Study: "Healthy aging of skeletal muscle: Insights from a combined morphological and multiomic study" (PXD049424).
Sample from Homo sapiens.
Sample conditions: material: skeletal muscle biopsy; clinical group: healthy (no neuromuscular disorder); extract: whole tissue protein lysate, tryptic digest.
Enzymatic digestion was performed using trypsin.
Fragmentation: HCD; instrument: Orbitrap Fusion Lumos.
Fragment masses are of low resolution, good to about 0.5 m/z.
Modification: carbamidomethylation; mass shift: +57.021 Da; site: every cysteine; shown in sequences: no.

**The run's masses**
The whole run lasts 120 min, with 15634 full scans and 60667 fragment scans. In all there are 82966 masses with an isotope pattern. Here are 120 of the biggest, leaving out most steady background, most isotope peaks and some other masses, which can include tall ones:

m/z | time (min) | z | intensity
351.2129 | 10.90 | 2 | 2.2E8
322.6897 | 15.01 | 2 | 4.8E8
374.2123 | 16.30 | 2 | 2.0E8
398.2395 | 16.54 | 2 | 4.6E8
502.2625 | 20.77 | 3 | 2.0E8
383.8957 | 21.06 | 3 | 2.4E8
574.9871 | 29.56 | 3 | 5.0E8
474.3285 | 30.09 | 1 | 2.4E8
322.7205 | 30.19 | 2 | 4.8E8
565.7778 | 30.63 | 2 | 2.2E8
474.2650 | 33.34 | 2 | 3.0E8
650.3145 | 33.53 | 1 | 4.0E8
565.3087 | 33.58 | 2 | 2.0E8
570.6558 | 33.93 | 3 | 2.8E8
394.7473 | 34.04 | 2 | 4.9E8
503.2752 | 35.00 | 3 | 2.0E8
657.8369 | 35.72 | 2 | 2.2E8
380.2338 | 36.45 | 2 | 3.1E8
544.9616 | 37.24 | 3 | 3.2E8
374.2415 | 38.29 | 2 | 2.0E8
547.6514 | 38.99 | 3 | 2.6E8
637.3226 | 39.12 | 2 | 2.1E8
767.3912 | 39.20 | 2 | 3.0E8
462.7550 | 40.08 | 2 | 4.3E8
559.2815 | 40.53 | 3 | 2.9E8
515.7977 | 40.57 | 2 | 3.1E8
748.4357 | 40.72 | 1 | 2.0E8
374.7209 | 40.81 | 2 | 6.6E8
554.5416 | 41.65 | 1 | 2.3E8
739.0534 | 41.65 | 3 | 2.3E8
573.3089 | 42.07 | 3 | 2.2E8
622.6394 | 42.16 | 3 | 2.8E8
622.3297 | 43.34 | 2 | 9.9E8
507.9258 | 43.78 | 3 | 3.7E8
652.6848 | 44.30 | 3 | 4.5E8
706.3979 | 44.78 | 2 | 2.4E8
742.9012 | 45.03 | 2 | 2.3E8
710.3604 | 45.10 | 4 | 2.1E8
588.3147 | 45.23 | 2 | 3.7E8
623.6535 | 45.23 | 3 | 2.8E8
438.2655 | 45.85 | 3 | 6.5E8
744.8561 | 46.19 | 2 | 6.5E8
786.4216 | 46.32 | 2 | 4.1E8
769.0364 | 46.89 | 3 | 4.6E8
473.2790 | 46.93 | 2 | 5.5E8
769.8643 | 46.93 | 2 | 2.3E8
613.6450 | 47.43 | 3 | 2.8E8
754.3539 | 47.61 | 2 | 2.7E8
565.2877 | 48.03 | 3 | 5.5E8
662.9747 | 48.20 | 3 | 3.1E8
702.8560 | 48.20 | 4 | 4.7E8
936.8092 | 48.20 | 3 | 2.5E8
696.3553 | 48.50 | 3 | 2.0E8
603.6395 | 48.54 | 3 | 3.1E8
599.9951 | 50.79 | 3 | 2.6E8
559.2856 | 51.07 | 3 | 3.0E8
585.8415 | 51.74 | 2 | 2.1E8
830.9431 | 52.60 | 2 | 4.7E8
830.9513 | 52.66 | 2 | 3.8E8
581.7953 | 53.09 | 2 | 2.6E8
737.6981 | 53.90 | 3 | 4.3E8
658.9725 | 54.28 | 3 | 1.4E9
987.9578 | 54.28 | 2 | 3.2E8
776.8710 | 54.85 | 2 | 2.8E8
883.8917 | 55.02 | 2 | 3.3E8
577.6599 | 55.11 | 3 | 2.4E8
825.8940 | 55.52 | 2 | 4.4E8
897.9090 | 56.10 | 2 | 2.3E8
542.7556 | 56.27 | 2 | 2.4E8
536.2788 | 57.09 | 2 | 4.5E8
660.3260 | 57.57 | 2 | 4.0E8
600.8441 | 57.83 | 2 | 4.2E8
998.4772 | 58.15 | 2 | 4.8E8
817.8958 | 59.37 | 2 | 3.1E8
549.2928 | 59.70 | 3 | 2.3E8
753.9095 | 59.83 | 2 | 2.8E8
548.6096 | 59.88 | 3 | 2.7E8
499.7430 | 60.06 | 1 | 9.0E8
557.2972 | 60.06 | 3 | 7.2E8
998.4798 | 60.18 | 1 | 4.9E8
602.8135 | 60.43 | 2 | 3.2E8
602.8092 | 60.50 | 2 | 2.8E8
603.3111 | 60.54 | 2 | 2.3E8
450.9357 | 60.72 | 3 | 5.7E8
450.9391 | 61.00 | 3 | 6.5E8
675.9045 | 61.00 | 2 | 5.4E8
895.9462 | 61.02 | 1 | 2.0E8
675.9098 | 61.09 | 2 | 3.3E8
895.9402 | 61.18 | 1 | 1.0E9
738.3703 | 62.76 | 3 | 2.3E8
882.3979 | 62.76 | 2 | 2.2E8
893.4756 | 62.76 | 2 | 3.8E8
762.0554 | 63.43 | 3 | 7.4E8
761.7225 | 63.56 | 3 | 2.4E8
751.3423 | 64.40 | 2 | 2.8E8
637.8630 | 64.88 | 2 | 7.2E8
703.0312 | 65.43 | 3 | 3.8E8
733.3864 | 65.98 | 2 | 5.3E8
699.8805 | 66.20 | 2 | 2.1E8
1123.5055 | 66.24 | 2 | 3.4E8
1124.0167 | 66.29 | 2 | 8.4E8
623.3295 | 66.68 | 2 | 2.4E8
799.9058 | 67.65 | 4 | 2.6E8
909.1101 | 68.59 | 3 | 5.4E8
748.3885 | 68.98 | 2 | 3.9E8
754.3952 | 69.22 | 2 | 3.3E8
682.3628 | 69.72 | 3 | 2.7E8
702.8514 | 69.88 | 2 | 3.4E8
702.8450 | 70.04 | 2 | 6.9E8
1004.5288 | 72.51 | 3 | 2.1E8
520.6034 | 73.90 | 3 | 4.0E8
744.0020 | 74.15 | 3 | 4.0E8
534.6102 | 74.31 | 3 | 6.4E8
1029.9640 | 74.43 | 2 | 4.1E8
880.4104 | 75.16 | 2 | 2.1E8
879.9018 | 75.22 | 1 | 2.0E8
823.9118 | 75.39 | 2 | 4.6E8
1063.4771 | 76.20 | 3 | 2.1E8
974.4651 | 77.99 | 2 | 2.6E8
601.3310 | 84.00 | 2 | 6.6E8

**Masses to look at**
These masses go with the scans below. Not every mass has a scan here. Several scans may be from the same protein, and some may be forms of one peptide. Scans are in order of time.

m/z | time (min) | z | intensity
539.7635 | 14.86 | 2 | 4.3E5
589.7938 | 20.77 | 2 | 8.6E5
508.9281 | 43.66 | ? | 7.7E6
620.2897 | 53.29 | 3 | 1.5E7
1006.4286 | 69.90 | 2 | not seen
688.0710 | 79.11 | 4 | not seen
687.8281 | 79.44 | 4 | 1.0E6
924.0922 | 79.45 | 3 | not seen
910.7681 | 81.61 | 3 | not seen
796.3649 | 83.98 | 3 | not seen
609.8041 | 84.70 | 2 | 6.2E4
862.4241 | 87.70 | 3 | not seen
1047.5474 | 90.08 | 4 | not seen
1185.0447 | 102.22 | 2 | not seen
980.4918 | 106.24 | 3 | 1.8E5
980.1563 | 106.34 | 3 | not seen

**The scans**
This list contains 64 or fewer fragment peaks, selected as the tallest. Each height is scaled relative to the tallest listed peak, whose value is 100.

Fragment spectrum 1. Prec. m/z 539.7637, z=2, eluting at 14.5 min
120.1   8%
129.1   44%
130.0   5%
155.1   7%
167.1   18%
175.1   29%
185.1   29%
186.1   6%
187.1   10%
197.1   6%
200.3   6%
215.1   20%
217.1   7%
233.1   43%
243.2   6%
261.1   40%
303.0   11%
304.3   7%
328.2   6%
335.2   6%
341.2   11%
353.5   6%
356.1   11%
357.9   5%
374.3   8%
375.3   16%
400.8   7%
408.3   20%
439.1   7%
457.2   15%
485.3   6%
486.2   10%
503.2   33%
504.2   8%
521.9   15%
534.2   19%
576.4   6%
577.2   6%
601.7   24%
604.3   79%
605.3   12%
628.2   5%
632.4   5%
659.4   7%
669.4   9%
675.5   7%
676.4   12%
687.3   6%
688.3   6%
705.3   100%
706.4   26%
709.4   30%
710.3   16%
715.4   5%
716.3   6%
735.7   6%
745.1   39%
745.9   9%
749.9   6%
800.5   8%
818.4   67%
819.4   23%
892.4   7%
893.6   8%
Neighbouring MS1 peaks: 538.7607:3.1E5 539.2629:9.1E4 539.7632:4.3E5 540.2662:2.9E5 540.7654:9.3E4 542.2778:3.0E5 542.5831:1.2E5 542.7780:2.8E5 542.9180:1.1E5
Shortlist:
#1 EMLTTQAER (99%)
Explained peaks:
y(1) 175.1
a(2) 233.1
b(2) 261.1
b(3)-H2O 356.1
y(3) 375.3
b(4)-H2O 457.2
y(4)-H2O 485.3
y(4)-NH3 486.2
y(4) 503.2
y(4) isotope 504.2
b(5) 576.4
y(5) 604.3
y(5) isotope 605.3
y(6)-NH3 688.3
y(6) 705.3
y(6) isotope 706.4
y(7)-H2O 800.5
y(7) 818.4
y(7) isotope 819.4

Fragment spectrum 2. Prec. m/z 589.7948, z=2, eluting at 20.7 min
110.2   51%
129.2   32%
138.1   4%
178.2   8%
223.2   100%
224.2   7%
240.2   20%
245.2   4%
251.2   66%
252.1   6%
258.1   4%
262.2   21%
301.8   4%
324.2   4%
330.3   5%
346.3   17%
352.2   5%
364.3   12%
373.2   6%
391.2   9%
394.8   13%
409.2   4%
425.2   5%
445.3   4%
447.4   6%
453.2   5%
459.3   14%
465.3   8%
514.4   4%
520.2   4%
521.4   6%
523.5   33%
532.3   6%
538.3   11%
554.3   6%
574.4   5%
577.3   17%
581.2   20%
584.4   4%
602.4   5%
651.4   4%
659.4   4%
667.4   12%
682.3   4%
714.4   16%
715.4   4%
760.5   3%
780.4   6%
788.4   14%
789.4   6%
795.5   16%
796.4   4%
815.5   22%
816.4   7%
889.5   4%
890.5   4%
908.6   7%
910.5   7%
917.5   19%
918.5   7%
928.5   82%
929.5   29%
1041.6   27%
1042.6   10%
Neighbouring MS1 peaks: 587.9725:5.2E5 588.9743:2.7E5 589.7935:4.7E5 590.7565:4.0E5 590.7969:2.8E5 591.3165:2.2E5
Shortlist:
#1 HIITHGEEKD (99%)
Explained peaks:
a(2) 223.2
y(2)-NH3 245.2
b(2) 251.2
y(2) 262.2
b(3)-H2O 346.3
b(3) 364.3
y(3)-H2O 373.2
y(3) 391.2
b(7) 2+ 394.8
b(4)-H2O 447.4
b(8) 2+ 459.3
b(4) 465.3
y(4) 520.2
y(9) 2+ 521.4
b(9) 2+ 523.5
a(5) 574.4
y(5) 577.3
prec-H2O 2+ 581.2
b(5)-H2O 584.4
b(5) 602.4
b(6) 659.4
y(6) 714.4
y(6) isotope 715.4
a(7) 760.5
b(7) 788.4
b(7) isotope 789.4
y(7) 815.5
y(7) isotope 816.4
a(8) 889.5
y(8)-H2O 910.5
b(8) 917.5
b(8) isotope 918.5
y(8) 928.5
y(8) isotope 929.5
y(9) 1041.6
y(9) isotope 1042.6

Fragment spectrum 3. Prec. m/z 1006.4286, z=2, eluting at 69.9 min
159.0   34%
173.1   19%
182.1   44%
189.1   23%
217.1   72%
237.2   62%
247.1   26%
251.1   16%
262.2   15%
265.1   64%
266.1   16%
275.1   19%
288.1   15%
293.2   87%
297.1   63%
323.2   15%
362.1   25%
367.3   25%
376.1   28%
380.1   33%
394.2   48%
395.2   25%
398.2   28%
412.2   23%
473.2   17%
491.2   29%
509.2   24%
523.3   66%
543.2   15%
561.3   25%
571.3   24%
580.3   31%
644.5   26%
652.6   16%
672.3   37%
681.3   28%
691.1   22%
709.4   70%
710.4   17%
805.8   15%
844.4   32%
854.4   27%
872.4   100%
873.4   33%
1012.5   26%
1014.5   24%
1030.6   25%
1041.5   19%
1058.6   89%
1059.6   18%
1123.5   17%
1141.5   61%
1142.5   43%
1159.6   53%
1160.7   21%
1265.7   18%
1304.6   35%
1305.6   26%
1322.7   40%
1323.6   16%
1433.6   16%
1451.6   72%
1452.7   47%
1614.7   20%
Shortlist:
#1 SIGHQWYWTYEYTDY (99%)
Explained peaks:
immonium W 159.0
a(2) 173.1
y(1) 182.1
y(2) 297.1
a(4) 367.3
b(4) 395.2
y(3) 398.2
b(5) 523.3
y(4)-H2O 543.2
y(4) 561.3
b(9) 2+ 580.3
y(5)-H2O 672.3
b(6) 709.4
b(6) isotope 710.4
b(7)-H2O 854.4
b(7) 872.4
b(7) isotope 873.4
a(8) 1030.6
b(8)-NH3 1041.5
b(8) 1058.6
b(8) isotope 1059.6
b(9)-H2O 1141.5
b(9)-H2O isotope 1142.5
b(9) 1159.6
b(9) isotope 1160.7
b(10)-H2O 1304.6
b(10)-H2O isotope 1305.6
b(10) 1322.7
b(10) isotope 1323.6
b(11)-H2O 1433.6
b(11) 1451.6
b(11) isotope 1452.7
b(12) 1614.7

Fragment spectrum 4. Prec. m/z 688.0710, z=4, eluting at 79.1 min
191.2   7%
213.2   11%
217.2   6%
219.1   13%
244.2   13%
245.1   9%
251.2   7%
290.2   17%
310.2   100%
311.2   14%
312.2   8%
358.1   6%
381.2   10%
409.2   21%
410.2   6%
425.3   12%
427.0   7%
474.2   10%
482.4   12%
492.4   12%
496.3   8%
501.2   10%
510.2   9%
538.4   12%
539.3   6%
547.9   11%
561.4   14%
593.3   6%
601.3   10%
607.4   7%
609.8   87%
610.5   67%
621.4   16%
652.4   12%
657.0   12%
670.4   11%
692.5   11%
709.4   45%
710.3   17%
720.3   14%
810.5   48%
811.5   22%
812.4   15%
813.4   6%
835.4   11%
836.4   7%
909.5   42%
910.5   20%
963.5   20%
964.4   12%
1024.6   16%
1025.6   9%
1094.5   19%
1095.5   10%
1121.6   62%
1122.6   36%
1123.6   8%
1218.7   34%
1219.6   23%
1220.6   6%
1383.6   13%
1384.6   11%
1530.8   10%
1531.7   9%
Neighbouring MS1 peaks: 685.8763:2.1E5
Shortlist:
#1 FSKEEVDQMFAAFPPDVTGNLDYK via the M+1 peak (50%)
#2 FSKEEVDQ[+0.9840]MFAAFPPDVTGNLDYK (15%)
#3 FSKEEVDQMFAAFPPDVTGN[+0.9840]LDYK (5%)
Explained peaks (best match):
y(3) 2+ 213.2
b(2)-H2O 217.2
y(2) 310.2
y(3) 425.3
b(4)-H2O 474.2
b(8) 2+ 482.4
b(4) 492.4
y(4) 538.4
b(9) 2+ 547.9
y(10) 2+ 561.4
a(5) 593.3
y(11) 2+ 609.8
b(5) or b(10) 2+ 621.4
y(5) 652.4
b(11) 2+ 657.0
b(12) 2+ 692.5
y(6) 709.4
y(6) isotope 710.3
b(6) 720.3
y(7) 810.5
y(7) isotope 811.5
b(7) 835.4
b(7) isotope 836.4
y(8) 909.5
y(8) isotope 910.5
b(8) 963.5
b(8) isotope 964.4
y(9) 1024.6
y(9) isotope 1025.6
b(9) 1094.5
b(9) isotope 1095.5
y(10) 1121.6
y(10) isotope 1122.6
y(11) 1218.7
y(11) isotope 1219.6
b(12) 1383.6
b(12) isotope 1384.6
b(13) 1530.8
b(13) isotope 1531.7

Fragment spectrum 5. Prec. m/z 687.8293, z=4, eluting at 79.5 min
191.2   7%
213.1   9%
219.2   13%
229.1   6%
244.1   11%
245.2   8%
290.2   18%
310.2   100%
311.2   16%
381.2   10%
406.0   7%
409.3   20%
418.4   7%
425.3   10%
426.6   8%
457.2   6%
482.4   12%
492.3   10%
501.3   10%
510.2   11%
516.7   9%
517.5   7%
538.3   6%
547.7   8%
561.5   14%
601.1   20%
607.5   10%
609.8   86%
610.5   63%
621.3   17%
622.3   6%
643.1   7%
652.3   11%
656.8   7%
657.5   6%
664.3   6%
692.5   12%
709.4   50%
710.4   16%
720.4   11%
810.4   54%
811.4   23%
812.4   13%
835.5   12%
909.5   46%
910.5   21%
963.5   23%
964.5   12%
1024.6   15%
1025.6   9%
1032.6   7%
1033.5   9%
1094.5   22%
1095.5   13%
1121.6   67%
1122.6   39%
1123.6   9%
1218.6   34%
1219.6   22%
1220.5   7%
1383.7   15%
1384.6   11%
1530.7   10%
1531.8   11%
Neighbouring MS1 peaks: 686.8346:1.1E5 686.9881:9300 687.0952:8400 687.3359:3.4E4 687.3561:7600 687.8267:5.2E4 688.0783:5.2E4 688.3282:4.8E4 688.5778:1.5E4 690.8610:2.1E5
Shortlist:
#1 FSKEEVDQMFAAFPPDVTGNLDYK (99%)
Explained peaks:
y(3) 2+ 213.1
y(2) 310.2
y(7) 2+ 406.0
b(7) 2+ 418.4
y(3) 425.3
b(8) 2+ 482.4
b(4) 492.3
y(4) 538.3
b(9) 2+ 547.7
y(10) 2+ 561.5
y(11) 2+ 609.8
b(5) 621.3
b(5) isotope 622.3
y(5) 652.3
b(11) 2+ 656.8
b(12) 2+ 692.5
y(6) 709.4
y(6) isotope 710.4
b(6) 720.4
y(7) 810.4
y(7) isotope 811.4
b(7) 835.5
y(8) 909.5
y(8) isotope 910.5
b(8) 963.5
b(8) isotope 964.5
y(9) 1024.6
y(9) isotope 1025.6
b(9) 1094.5
b(9) isotope 1095.5
y(10) 1121.6
y(10) isotope 1122.6
y(11) 1218.6
y(11) isotope 1219.6
b(12) 1383.7
b(12) isotope 1384.6
b(13) 1530.7
b(13) isotope 1531.8

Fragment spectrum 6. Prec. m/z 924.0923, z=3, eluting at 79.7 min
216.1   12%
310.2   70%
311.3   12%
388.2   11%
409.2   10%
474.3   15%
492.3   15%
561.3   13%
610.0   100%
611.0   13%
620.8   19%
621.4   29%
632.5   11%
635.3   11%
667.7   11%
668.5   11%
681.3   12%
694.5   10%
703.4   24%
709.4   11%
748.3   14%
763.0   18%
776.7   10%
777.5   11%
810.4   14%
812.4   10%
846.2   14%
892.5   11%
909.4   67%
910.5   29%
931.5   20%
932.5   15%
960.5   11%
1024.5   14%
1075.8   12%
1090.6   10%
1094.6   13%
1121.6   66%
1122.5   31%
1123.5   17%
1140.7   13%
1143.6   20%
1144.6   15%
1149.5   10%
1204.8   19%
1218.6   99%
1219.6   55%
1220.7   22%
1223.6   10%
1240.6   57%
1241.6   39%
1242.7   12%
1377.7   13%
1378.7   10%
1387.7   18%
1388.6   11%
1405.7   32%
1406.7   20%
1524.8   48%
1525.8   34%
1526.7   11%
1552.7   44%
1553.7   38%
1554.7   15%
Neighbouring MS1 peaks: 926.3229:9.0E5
Compared with scan 5, the neutral mass is about 21.97 Da heavier. The peaks in common include scan 5's y(2), y(6), y(7), y(8), y(9), y(10), y(11) and y(11) 2+. Moved by the same mass, divided by the ion's charge: that scan's b(11) 2+ to 667.7, b(12) to 1405.7, b(13) to 1552.7.
Shortlist:
#1 FSKEEVDQMFAAFPPDVTGNLDYK plus a sodium ion in place of a proton (+21.982 Da), site not determined (90%)
Explained peaks:
y(2) 310.2
b(4)-H2O 474.3
b(4) 492.3
y(11) 2+ 610.0
b(5) 621.4
b(10) 2+ 632.5
b(11) 2+ 667.7
b(12)-H2O 2+ 694.5
b(12) 2+ or b(6)-NH3 703.4
y(6) 709.4
y(7) 810.4
y(22) 3+ 846.2
y(8)-NH3 892.5
y(8) 909.4
y(8) isotope 910.5
b(16) 2+ 931.5
y(9) 1024.5
y(19) 2+ 1075.8
y(10) 1121.6
y(10) isotope 1122.5
y(21) 2+ 1204.8
y(11) 1218.6
y(11) isotope 1219.6
b(12) 1405.7
b(12) isotope 1406.7
b(13) 1552.7
b(13) isotope 1553.7

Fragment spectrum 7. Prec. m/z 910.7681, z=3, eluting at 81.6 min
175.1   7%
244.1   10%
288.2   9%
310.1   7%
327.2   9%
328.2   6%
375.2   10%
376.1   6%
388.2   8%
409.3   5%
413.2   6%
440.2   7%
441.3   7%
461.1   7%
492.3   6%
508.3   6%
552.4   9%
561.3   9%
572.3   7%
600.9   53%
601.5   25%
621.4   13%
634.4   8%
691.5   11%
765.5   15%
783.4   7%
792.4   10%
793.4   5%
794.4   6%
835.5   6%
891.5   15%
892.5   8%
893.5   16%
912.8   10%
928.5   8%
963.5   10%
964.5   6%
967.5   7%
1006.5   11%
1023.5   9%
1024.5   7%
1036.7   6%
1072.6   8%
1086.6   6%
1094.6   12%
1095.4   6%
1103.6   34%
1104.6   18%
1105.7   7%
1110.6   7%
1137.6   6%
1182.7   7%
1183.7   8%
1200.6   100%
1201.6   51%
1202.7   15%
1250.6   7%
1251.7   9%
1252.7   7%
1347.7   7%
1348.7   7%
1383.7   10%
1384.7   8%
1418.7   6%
Relative to scan 5, the neutral mass is about 18.01 Da lighter. The peaks in common include scan 5's b(4), b(7), b(8), b(9), b(12) and y(2). Shifted by that mass: scan 5's y(5) to 634.4, y(6) to 691.5, y(7) to 792.4, y(8) to 891.5, y(9) to 1006.5.
Shortlist:
#1 FSKEEVDQMFAAFPPDVTGNLD[-18.0106]YK (80%)
Explained peaks:
y(2) 310.1
b(4) 492.3
y(10) 2+ 552.4
y(11) 2+ 600.9
b(5) or b(10) 2+ 621.4
y(5) 634.4
y(6) 691.5
y(7) 792.4
y(7) isotope 793.4
b(7) 835.5
y(8) 891.5
y(8) isotope 892.5
b(8) 963.5
b(8) isotope 964.5
y(9) 1006.5
y(10)-NH3 1086.6
b(9) 1094.6
b(9) isotope 1095.4
y(10) 1103.6
y(10) isotope 1104.6
y(11)-H2O 1182.7
y(11)-NH3 1183.7
y(11) 1200.6
y(11) isotope 1201.6
y(12) 1347.7
b(12) 1383.7
b(12) isotope 1384.7
y(13) 1418.7

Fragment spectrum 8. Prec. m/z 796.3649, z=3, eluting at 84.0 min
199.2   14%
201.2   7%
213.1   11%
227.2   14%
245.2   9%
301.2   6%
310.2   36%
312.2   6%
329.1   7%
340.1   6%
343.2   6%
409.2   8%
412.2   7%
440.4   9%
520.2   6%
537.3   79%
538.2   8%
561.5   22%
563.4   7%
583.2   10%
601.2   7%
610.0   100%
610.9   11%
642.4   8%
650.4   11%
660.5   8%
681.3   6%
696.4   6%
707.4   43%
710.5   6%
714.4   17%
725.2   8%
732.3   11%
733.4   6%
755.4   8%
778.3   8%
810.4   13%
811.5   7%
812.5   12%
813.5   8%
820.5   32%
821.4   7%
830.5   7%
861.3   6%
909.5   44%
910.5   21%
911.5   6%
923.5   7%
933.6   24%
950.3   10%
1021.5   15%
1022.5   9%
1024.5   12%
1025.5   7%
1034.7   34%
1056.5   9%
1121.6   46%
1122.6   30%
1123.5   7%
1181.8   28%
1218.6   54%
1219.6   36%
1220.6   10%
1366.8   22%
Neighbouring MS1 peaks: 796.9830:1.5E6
Relative to scan 5, this peptide measures about 361.22 Da lighter. Shared peaks include that scan's y(2), y(3) 2+ and y(11) 2+.
Shortlist:
#1 EEVDQMFAAFPPDVTGN[+0.9840]LDYK (55%)
#2 EEVDQMFAAFPPDVTGNLDYK via the M+1 peak (20%)
Either deamidation, or the instrument picked a heavier isotope.
Explained peaks (best match):
y(3) 2+ 213.1
b(5) 2+ 301.2
y(2) 310.2
b(3)-H2O 340.1
b(7) 2+ 440.4
y(4)-H2O 520.2
b(5)-H2O 583.2
y(11) 2+ 610.0
b(6)-H2O 714.4
b(6) 732.3
b(6) isotope 733.4
b(15)-H2O 2+ 830.5
b(7)-H2O 861.3
y(8) 910.5
y(8) isotope 911.5
b(8) 950.3
b(9) 1021.5
b(9) isotope 1022.5

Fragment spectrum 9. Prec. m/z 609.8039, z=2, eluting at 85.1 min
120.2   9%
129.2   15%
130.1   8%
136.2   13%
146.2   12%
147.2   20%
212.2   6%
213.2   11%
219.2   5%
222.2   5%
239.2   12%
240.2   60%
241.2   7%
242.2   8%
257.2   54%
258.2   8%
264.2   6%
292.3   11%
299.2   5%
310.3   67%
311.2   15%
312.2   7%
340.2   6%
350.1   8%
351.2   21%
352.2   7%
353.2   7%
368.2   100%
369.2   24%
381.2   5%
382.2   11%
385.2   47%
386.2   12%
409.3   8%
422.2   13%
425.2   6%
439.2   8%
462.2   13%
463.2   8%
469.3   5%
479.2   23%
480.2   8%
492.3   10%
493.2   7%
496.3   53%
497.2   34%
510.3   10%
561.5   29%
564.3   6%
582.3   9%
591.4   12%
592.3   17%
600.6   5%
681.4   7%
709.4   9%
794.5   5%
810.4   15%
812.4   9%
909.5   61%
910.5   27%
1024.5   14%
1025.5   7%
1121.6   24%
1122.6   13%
Compared with scan 5, the neutral mass is about 1529.69 Da lighter. Shared peaks include scan 5's y(2), y(3), y(6), y(7), y(8), y(9), y(10) and y(10) 2+.
Shortlist:
#1 PPDVTGNLDYK (99%)
Explained peaks:
y(1)-H2O 129.2
immonium Y 136.2
y(1) 147.2
y(2)-H2O or b(3)-H2O 292.3
y(2) 310.3
a(4) 381.2
b(4) 409.3
y(3) 425.2
b(5)-H2O 492.3
b(5) 510.3
y(10) 2+ 561.5
b(7) 681.4
y(6) 709.4
b(8) 794.5
y(7) 810.4
y(8) 909.5
y(8) isotope 910.5
y(9) 1024.5
y(9) isotope 1025.5
y(10) 1121.6
y(10) isotope 1122.6

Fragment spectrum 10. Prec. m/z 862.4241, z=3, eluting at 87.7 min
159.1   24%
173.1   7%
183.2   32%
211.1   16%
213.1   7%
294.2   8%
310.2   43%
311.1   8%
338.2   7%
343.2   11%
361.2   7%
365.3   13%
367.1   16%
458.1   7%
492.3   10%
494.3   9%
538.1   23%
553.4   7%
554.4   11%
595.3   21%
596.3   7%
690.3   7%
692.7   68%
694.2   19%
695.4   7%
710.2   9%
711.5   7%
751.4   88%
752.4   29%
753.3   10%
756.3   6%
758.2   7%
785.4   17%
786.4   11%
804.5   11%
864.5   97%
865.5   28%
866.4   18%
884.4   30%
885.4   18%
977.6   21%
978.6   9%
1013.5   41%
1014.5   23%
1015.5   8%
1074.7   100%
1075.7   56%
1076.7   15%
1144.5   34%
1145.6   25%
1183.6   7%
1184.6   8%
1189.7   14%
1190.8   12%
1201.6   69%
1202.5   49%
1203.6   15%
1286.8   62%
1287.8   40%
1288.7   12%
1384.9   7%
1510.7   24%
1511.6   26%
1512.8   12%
Shortlist:
#1 AGDTREVPVYIGEDSTIARESYR via the M+1 peak (40%)
Explained peaks:
b(4) 2+ 173.1
y(3) 2+ 213.1
y(2) 338.2
b(7) 2+ 365.3
y(4) 554.4
y(12) 2+ 692.7
b(13) 2+ 694.2
y(5) 710.2
b(7)-H2O 711.5
y(8)-H2O 977.6
y(8)-H2O isotope 978.6
b(11)-H2O 1183.6
b(11) 1201.6
b(11) isotope 1202.5

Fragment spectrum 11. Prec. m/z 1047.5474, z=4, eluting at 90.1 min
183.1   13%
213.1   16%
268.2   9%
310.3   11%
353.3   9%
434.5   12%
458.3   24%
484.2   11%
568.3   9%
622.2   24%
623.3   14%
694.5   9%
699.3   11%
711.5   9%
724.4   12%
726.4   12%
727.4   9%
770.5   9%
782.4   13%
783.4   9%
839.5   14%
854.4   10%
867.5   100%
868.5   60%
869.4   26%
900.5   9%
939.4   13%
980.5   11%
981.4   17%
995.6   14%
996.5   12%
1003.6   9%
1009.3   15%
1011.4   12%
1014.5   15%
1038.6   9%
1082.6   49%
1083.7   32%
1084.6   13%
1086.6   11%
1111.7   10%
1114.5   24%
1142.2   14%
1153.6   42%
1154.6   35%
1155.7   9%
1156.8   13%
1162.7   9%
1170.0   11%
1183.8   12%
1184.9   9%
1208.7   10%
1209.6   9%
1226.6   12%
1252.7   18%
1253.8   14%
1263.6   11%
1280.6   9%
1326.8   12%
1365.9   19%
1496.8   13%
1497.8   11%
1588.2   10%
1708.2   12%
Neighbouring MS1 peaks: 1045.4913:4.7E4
Shortlist:
#1 LPGISETAMIFAGVDVTKEPIPVLPTVHYNM[+15.9949]GGIPTNYK via the M+1 peak (70%)
#2 LPGISETAMIFAGVDVTKEPIPVLPTVHYN[+0.9840]M[+15.9949]GGIPTNYK (10%)
Either deamidation, or the instrument picked a heavier isotope.
Explained peaks (best match):
a(2) 183.1
b(3) 268.2
y(2) 310.3
a(4) 353.3
y(5) 622.2
y(15) 2+ 854.4
b(9) 900.5
b(19) 2+ 980.5
b(10)-H2O 995.6
y(18) 2+ 1009.3
y(20) 2+ 1114.5
b(23) 2+ 1183.8

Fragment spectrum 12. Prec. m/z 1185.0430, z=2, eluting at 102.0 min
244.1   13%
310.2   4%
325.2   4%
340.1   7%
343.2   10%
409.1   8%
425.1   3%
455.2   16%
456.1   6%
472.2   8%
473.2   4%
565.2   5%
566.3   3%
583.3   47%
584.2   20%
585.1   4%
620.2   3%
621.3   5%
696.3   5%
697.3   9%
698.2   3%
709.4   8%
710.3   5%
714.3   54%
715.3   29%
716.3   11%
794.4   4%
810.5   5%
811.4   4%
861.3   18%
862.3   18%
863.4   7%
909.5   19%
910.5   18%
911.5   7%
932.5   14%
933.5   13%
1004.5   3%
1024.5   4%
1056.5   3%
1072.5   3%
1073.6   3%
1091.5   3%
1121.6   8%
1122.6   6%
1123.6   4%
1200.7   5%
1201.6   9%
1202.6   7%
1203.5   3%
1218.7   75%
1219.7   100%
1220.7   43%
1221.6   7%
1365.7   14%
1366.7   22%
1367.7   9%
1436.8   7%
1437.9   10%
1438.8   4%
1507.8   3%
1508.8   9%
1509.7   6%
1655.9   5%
Relative to scan 5, the neutral mass is about 379.22 Da lighter. Shared peaks include that scan's y(2), y(3), y(6), y(7), y(8), y(9), y(10) and y(11). Moved by the same mass: scan 5's b(8) to 584.2 (b(5) here), b(9) to 715.3 (b(6) here), b(12) to 1004.5 (b(9) here).
Shortlist:
#1 EEVDQ[-17.0265]MFAAFPPDVTGNLDYK (75%)
Explained peaks:
y(2) 310.2
b(3)-H2O 340.1
y(3) 425.1
b(4)-H2O 455.2
b(4)-H2O isotope 456.1
b(4) 473.2
b(5) 584.2
b(5) isotope 585.1
b(6)-H2O 697.3
y(6) 709.4
y(6) isotope 710.3
b(6) 715.3
b(6) isotope 716.3
y(7) 810.5
b(7) 862.3
b(7) isotope 863.4
y(8) 909.5
b(9) 1004.5
y(9) 1024.5
y(10) 1121.6
y(10) isotope 1122.6
y(11)-H2O 1200.7
y(11)-NH3 1201.6
y(11)-NH3 isotope 1202.6
y(11) 1218.7
y(12) 1365.7
y(13) 1436.8
y(14) 1507.8

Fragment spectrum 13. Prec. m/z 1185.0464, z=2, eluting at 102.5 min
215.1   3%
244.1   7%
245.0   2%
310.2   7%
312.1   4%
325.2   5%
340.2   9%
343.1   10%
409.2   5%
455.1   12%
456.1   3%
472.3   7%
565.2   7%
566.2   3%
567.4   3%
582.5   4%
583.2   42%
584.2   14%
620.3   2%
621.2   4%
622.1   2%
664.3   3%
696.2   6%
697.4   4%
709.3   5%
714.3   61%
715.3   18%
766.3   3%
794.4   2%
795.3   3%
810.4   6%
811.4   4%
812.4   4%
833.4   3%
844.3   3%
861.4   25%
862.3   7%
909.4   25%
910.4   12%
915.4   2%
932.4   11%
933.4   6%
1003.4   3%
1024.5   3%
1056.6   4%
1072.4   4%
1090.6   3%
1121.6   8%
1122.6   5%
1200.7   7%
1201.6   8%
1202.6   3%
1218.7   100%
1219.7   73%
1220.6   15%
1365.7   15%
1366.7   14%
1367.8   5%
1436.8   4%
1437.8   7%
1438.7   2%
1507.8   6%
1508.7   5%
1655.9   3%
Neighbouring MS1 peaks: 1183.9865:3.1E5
Shortlist:
#1 EEVDQ[-17.0265]MFAAFPPDVTGNLDYK (35%)
Explained peaks:
y(2) 310.2
b(3)-H2O 340.2
b(4)-H2O 455.1
b(4)-H2O isotope 456.1
b(5) 584.2
y(6) 709.3
b(6) 715.3
y(7) 810.4
b(7)-H2O 844.3
b(7) 862.3
y(8) 909.4
y(8) isotope 910.4
b(8)-H2O 915.4
y(9) 1024.5
y(10) 1121.6
y(10) isotope 1122.6
y(11)-H2O 1200.7
y(11)-NH3 1201.6
y(11)-NH3 isotope 1202.6
y(11) 1218.7
y(11) isotope 1219.7
y(12) 1365.7
y(12) isotope 1366.7
y(13) 1436.8
y(14) 1507.8
y(14) isotope 1508.7

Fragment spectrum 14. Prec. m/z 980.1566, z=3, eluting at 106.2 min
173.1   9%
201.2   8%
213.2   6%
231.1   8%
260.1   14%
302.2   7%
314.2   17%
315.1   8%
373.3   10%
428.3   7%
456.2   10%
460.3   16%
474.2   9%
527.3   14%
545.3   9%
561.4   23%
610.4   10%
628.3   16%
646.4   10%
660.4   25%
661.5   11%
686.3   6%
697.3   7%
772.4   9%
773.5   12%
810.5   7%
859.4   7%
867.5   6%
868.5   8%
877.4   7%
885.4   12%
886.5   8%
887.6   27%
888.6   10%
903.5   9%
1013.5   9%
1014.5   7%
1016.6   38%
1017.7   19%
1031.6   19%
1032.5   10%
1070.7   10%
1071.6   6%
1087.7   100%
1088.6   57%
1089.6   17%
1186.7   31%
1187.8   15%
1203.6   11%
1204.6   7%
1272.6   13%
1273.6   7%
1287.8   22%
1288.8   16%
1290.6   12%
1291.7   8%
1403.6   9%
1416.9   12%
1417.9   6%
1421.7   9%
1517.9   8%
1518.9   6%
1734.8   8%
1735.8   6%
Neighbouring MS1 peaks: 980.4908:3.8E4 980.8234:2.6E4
Shortlist:
#1 LGTSDATGSLQGDSMTETVAENIVTSILK (99%)
Explained peaks:
y(2) 260.1
y(3) 373.3
b(5)-H2O 456.2
y(4) 460.3
b(5) 474.2
b(6)-H2O 527.3
b(6) 545.3
y(5) 561.4
b(7)-H2O 628.3
b(7) 646.4
y(6) 660.4
y(6) isotope 661.5
b(8)-NH3 686.3
b(9)-H2O 772.4
y(7) 773.5
y(16)-H2O 2+ 859.4
y(16) 2+ 868.5
b(10)-H2O 885.4
b(10)-H2O isotope 886.5
y(8) 887.6
y(8) isotope 888.6
b(10) 903.5
b(11)-H2O 1013.5
y(9) 1016.6
y(9) isotope 1017.7
b(11) 1031.6
b(11) isotope 1032.5
y(10)-NH3 1070.7
y(10) 1087.7
y(11) 1186.7
y(11) isotope 1187.8
b(13) 1203.6
b(13) isotope 1204.6
b(14)-H2O 1272.6
y(12) 1287.8
y(12) isotope 1288.8
b(14) 1290.6
b(14) isotope 1291.7
b(15)-H2O 1403.6
y(13) 1416.9
y(13) isotope 1417.9
b(15) 1421.7
y(14) 1517.9
y(14) isotope 1518.9
b(18)-H2O 1734.8
b(18)-H2O isotope 1735.8

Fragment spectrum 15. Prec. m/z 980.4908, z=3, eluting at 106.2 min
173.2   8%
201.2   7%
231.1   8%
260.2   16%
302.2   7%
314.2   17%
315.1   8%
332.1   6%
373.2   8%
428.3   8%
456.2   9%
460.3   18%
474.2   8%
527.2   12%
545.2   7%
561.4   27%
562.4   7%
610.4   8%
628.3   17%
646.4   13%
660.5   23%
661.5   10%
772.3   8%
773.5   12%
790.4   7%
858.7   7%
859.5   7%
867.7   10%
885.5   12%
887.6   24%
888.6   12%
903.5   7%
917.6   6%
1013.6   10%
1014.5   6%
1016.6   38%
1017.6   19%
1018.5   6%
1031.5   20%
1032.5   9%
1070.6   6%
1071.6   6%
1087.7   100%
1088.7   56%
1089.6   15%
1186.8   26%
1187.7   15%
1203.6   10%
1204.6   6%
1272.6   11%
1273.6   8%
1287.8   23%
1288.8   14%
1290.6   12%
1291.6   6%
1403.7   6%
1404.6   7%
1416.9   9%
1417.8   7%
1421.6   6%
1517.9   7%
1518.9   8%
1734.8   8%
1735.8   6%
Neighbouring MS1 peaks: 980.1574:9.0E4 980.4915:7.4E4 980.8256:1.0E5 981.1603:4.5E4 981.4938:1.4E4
Shortlist:
#1 LGTSDATGSLQGDSMTETVAENIVTSILK via the M+1 peak (80%)
#2 LGTSDATGSLQGDSMTETVAEN[+0.9840]IVTSILK (10%)
Either deamidation, or the instrument picked a heavier isotope.
Explained peaks (best match):
y(2) 260.2
y(3) 373.2
b(5)-H2O 456.2
y(4) 460.3
b(5) 474.2
b(6)-H2O 527.2
b(6) 545.2
y(5) 561.4
y(5) isotope 562.4
b(7)-H2O 628.3
b(7) 646.4
y(6) 660.5
y(6) isotope 661.5
b(9)-H2O 772.3
y(7) 773.5
b(9) 790.4
b(10)-H2O 885.5
y(8) 887.6
y(8) isotope 888.6
b(10) 903.5
b(11)-H2O 1013.6
y(9) 1016.6
y(9) isotope 1017.6
b(11) 1031.5
b(11) isotope 1032.5
y(10) 1087.7
y(10) isotope 1088.7
y(11) 1186.8
y(11) isotope 1187.7
b(13) 1203.6
b(13) isotope 1204.6
b(14)-H2O 1272.6
y(12) 1287.8
y(12) isotope 1288.8
b(14) 1290.6
b(14) isotope 1291.6
b(15)-H2O 1403.7
y(13) 1416.9
y(13) isotope 1417.8
b(15) 1421.6
y(14) 1517.9
y(14) isotope 1518.9
b(18)-H2O 1734.8
b(18)-H2O isotope 1735.8

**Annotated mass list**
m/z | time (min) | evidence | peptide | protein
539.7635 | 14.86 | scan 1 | EMLTTQAER | MYL2
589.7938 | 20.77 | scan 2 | HIITHGEEKD | MYL2
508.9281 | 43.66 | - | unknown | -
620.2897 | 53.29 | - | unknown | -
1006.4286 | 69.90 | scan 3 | SIGHQWYWTYEYTDY | MT-CO2
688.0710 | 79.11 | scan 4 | FSKEEVDQMFAAFPPDVTGNLDYK via the M+1 peak (uncertain) | MYL2, if the peptide is right
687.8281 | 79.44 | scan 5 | FSKEEVDQMFAAFPPDVTGNLDYK | MYL2
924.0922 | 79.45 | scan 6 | FSKEEVDQMFAAFPPDVTGNLDYK and a sodium ion in place of a proton (+21.982 Da), position not fixed by the fragments | MYL2
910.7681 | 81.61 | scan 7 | FSKEEVDQMFAAFPPDVTGNLD[-18.0106]YK (uncertain) | MYL2, if the peptide is right
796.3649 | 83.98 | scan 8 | EEVDQMFAAFPPDVTGN[+0.9840]LDYK (uncertain) | MYL2, if the peptide is right
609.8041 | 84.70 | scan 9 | PPDVTGNLDYK | MYL2
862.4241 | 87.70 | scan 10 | AGDTREVPVYIGEDSTIARESYR via the M+1 peak (only a guess) | SYNM, if the peptide is right
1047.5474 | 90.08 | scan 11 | LPGISETAMIFAGVDVTKEPIPVLPTVHYNM[+15.9949]GGIPTNYK via the M+1 peak (uncertain) | SDHA, if the peptide is right
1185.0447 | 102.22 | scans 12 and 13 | EEVDQ[-17.0265]MFAAFPPDVTGNLDYK (uncertain) | MYL2, if the peptide is right
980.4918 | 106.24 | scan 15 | LGTSDATGSLQGDSMTETVAENIVTSILK via the M+1 peak (uncertain) | SYNM
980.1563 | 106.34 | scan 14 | LGTSDATGSLQGDSMTETVAENIVTSILK | SYNM

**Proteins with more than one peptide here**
- Scans 1, 2, 5, 6 and 9: 4 peptides of Myosin regulatory light chain 2, ventricular/cardiac muscle isoform (MYL2, P10916). These scans cover residues 121-153 and 157-166 of its 166 residues. Scans 4, 7, 8, 12 and 13 may belong here too.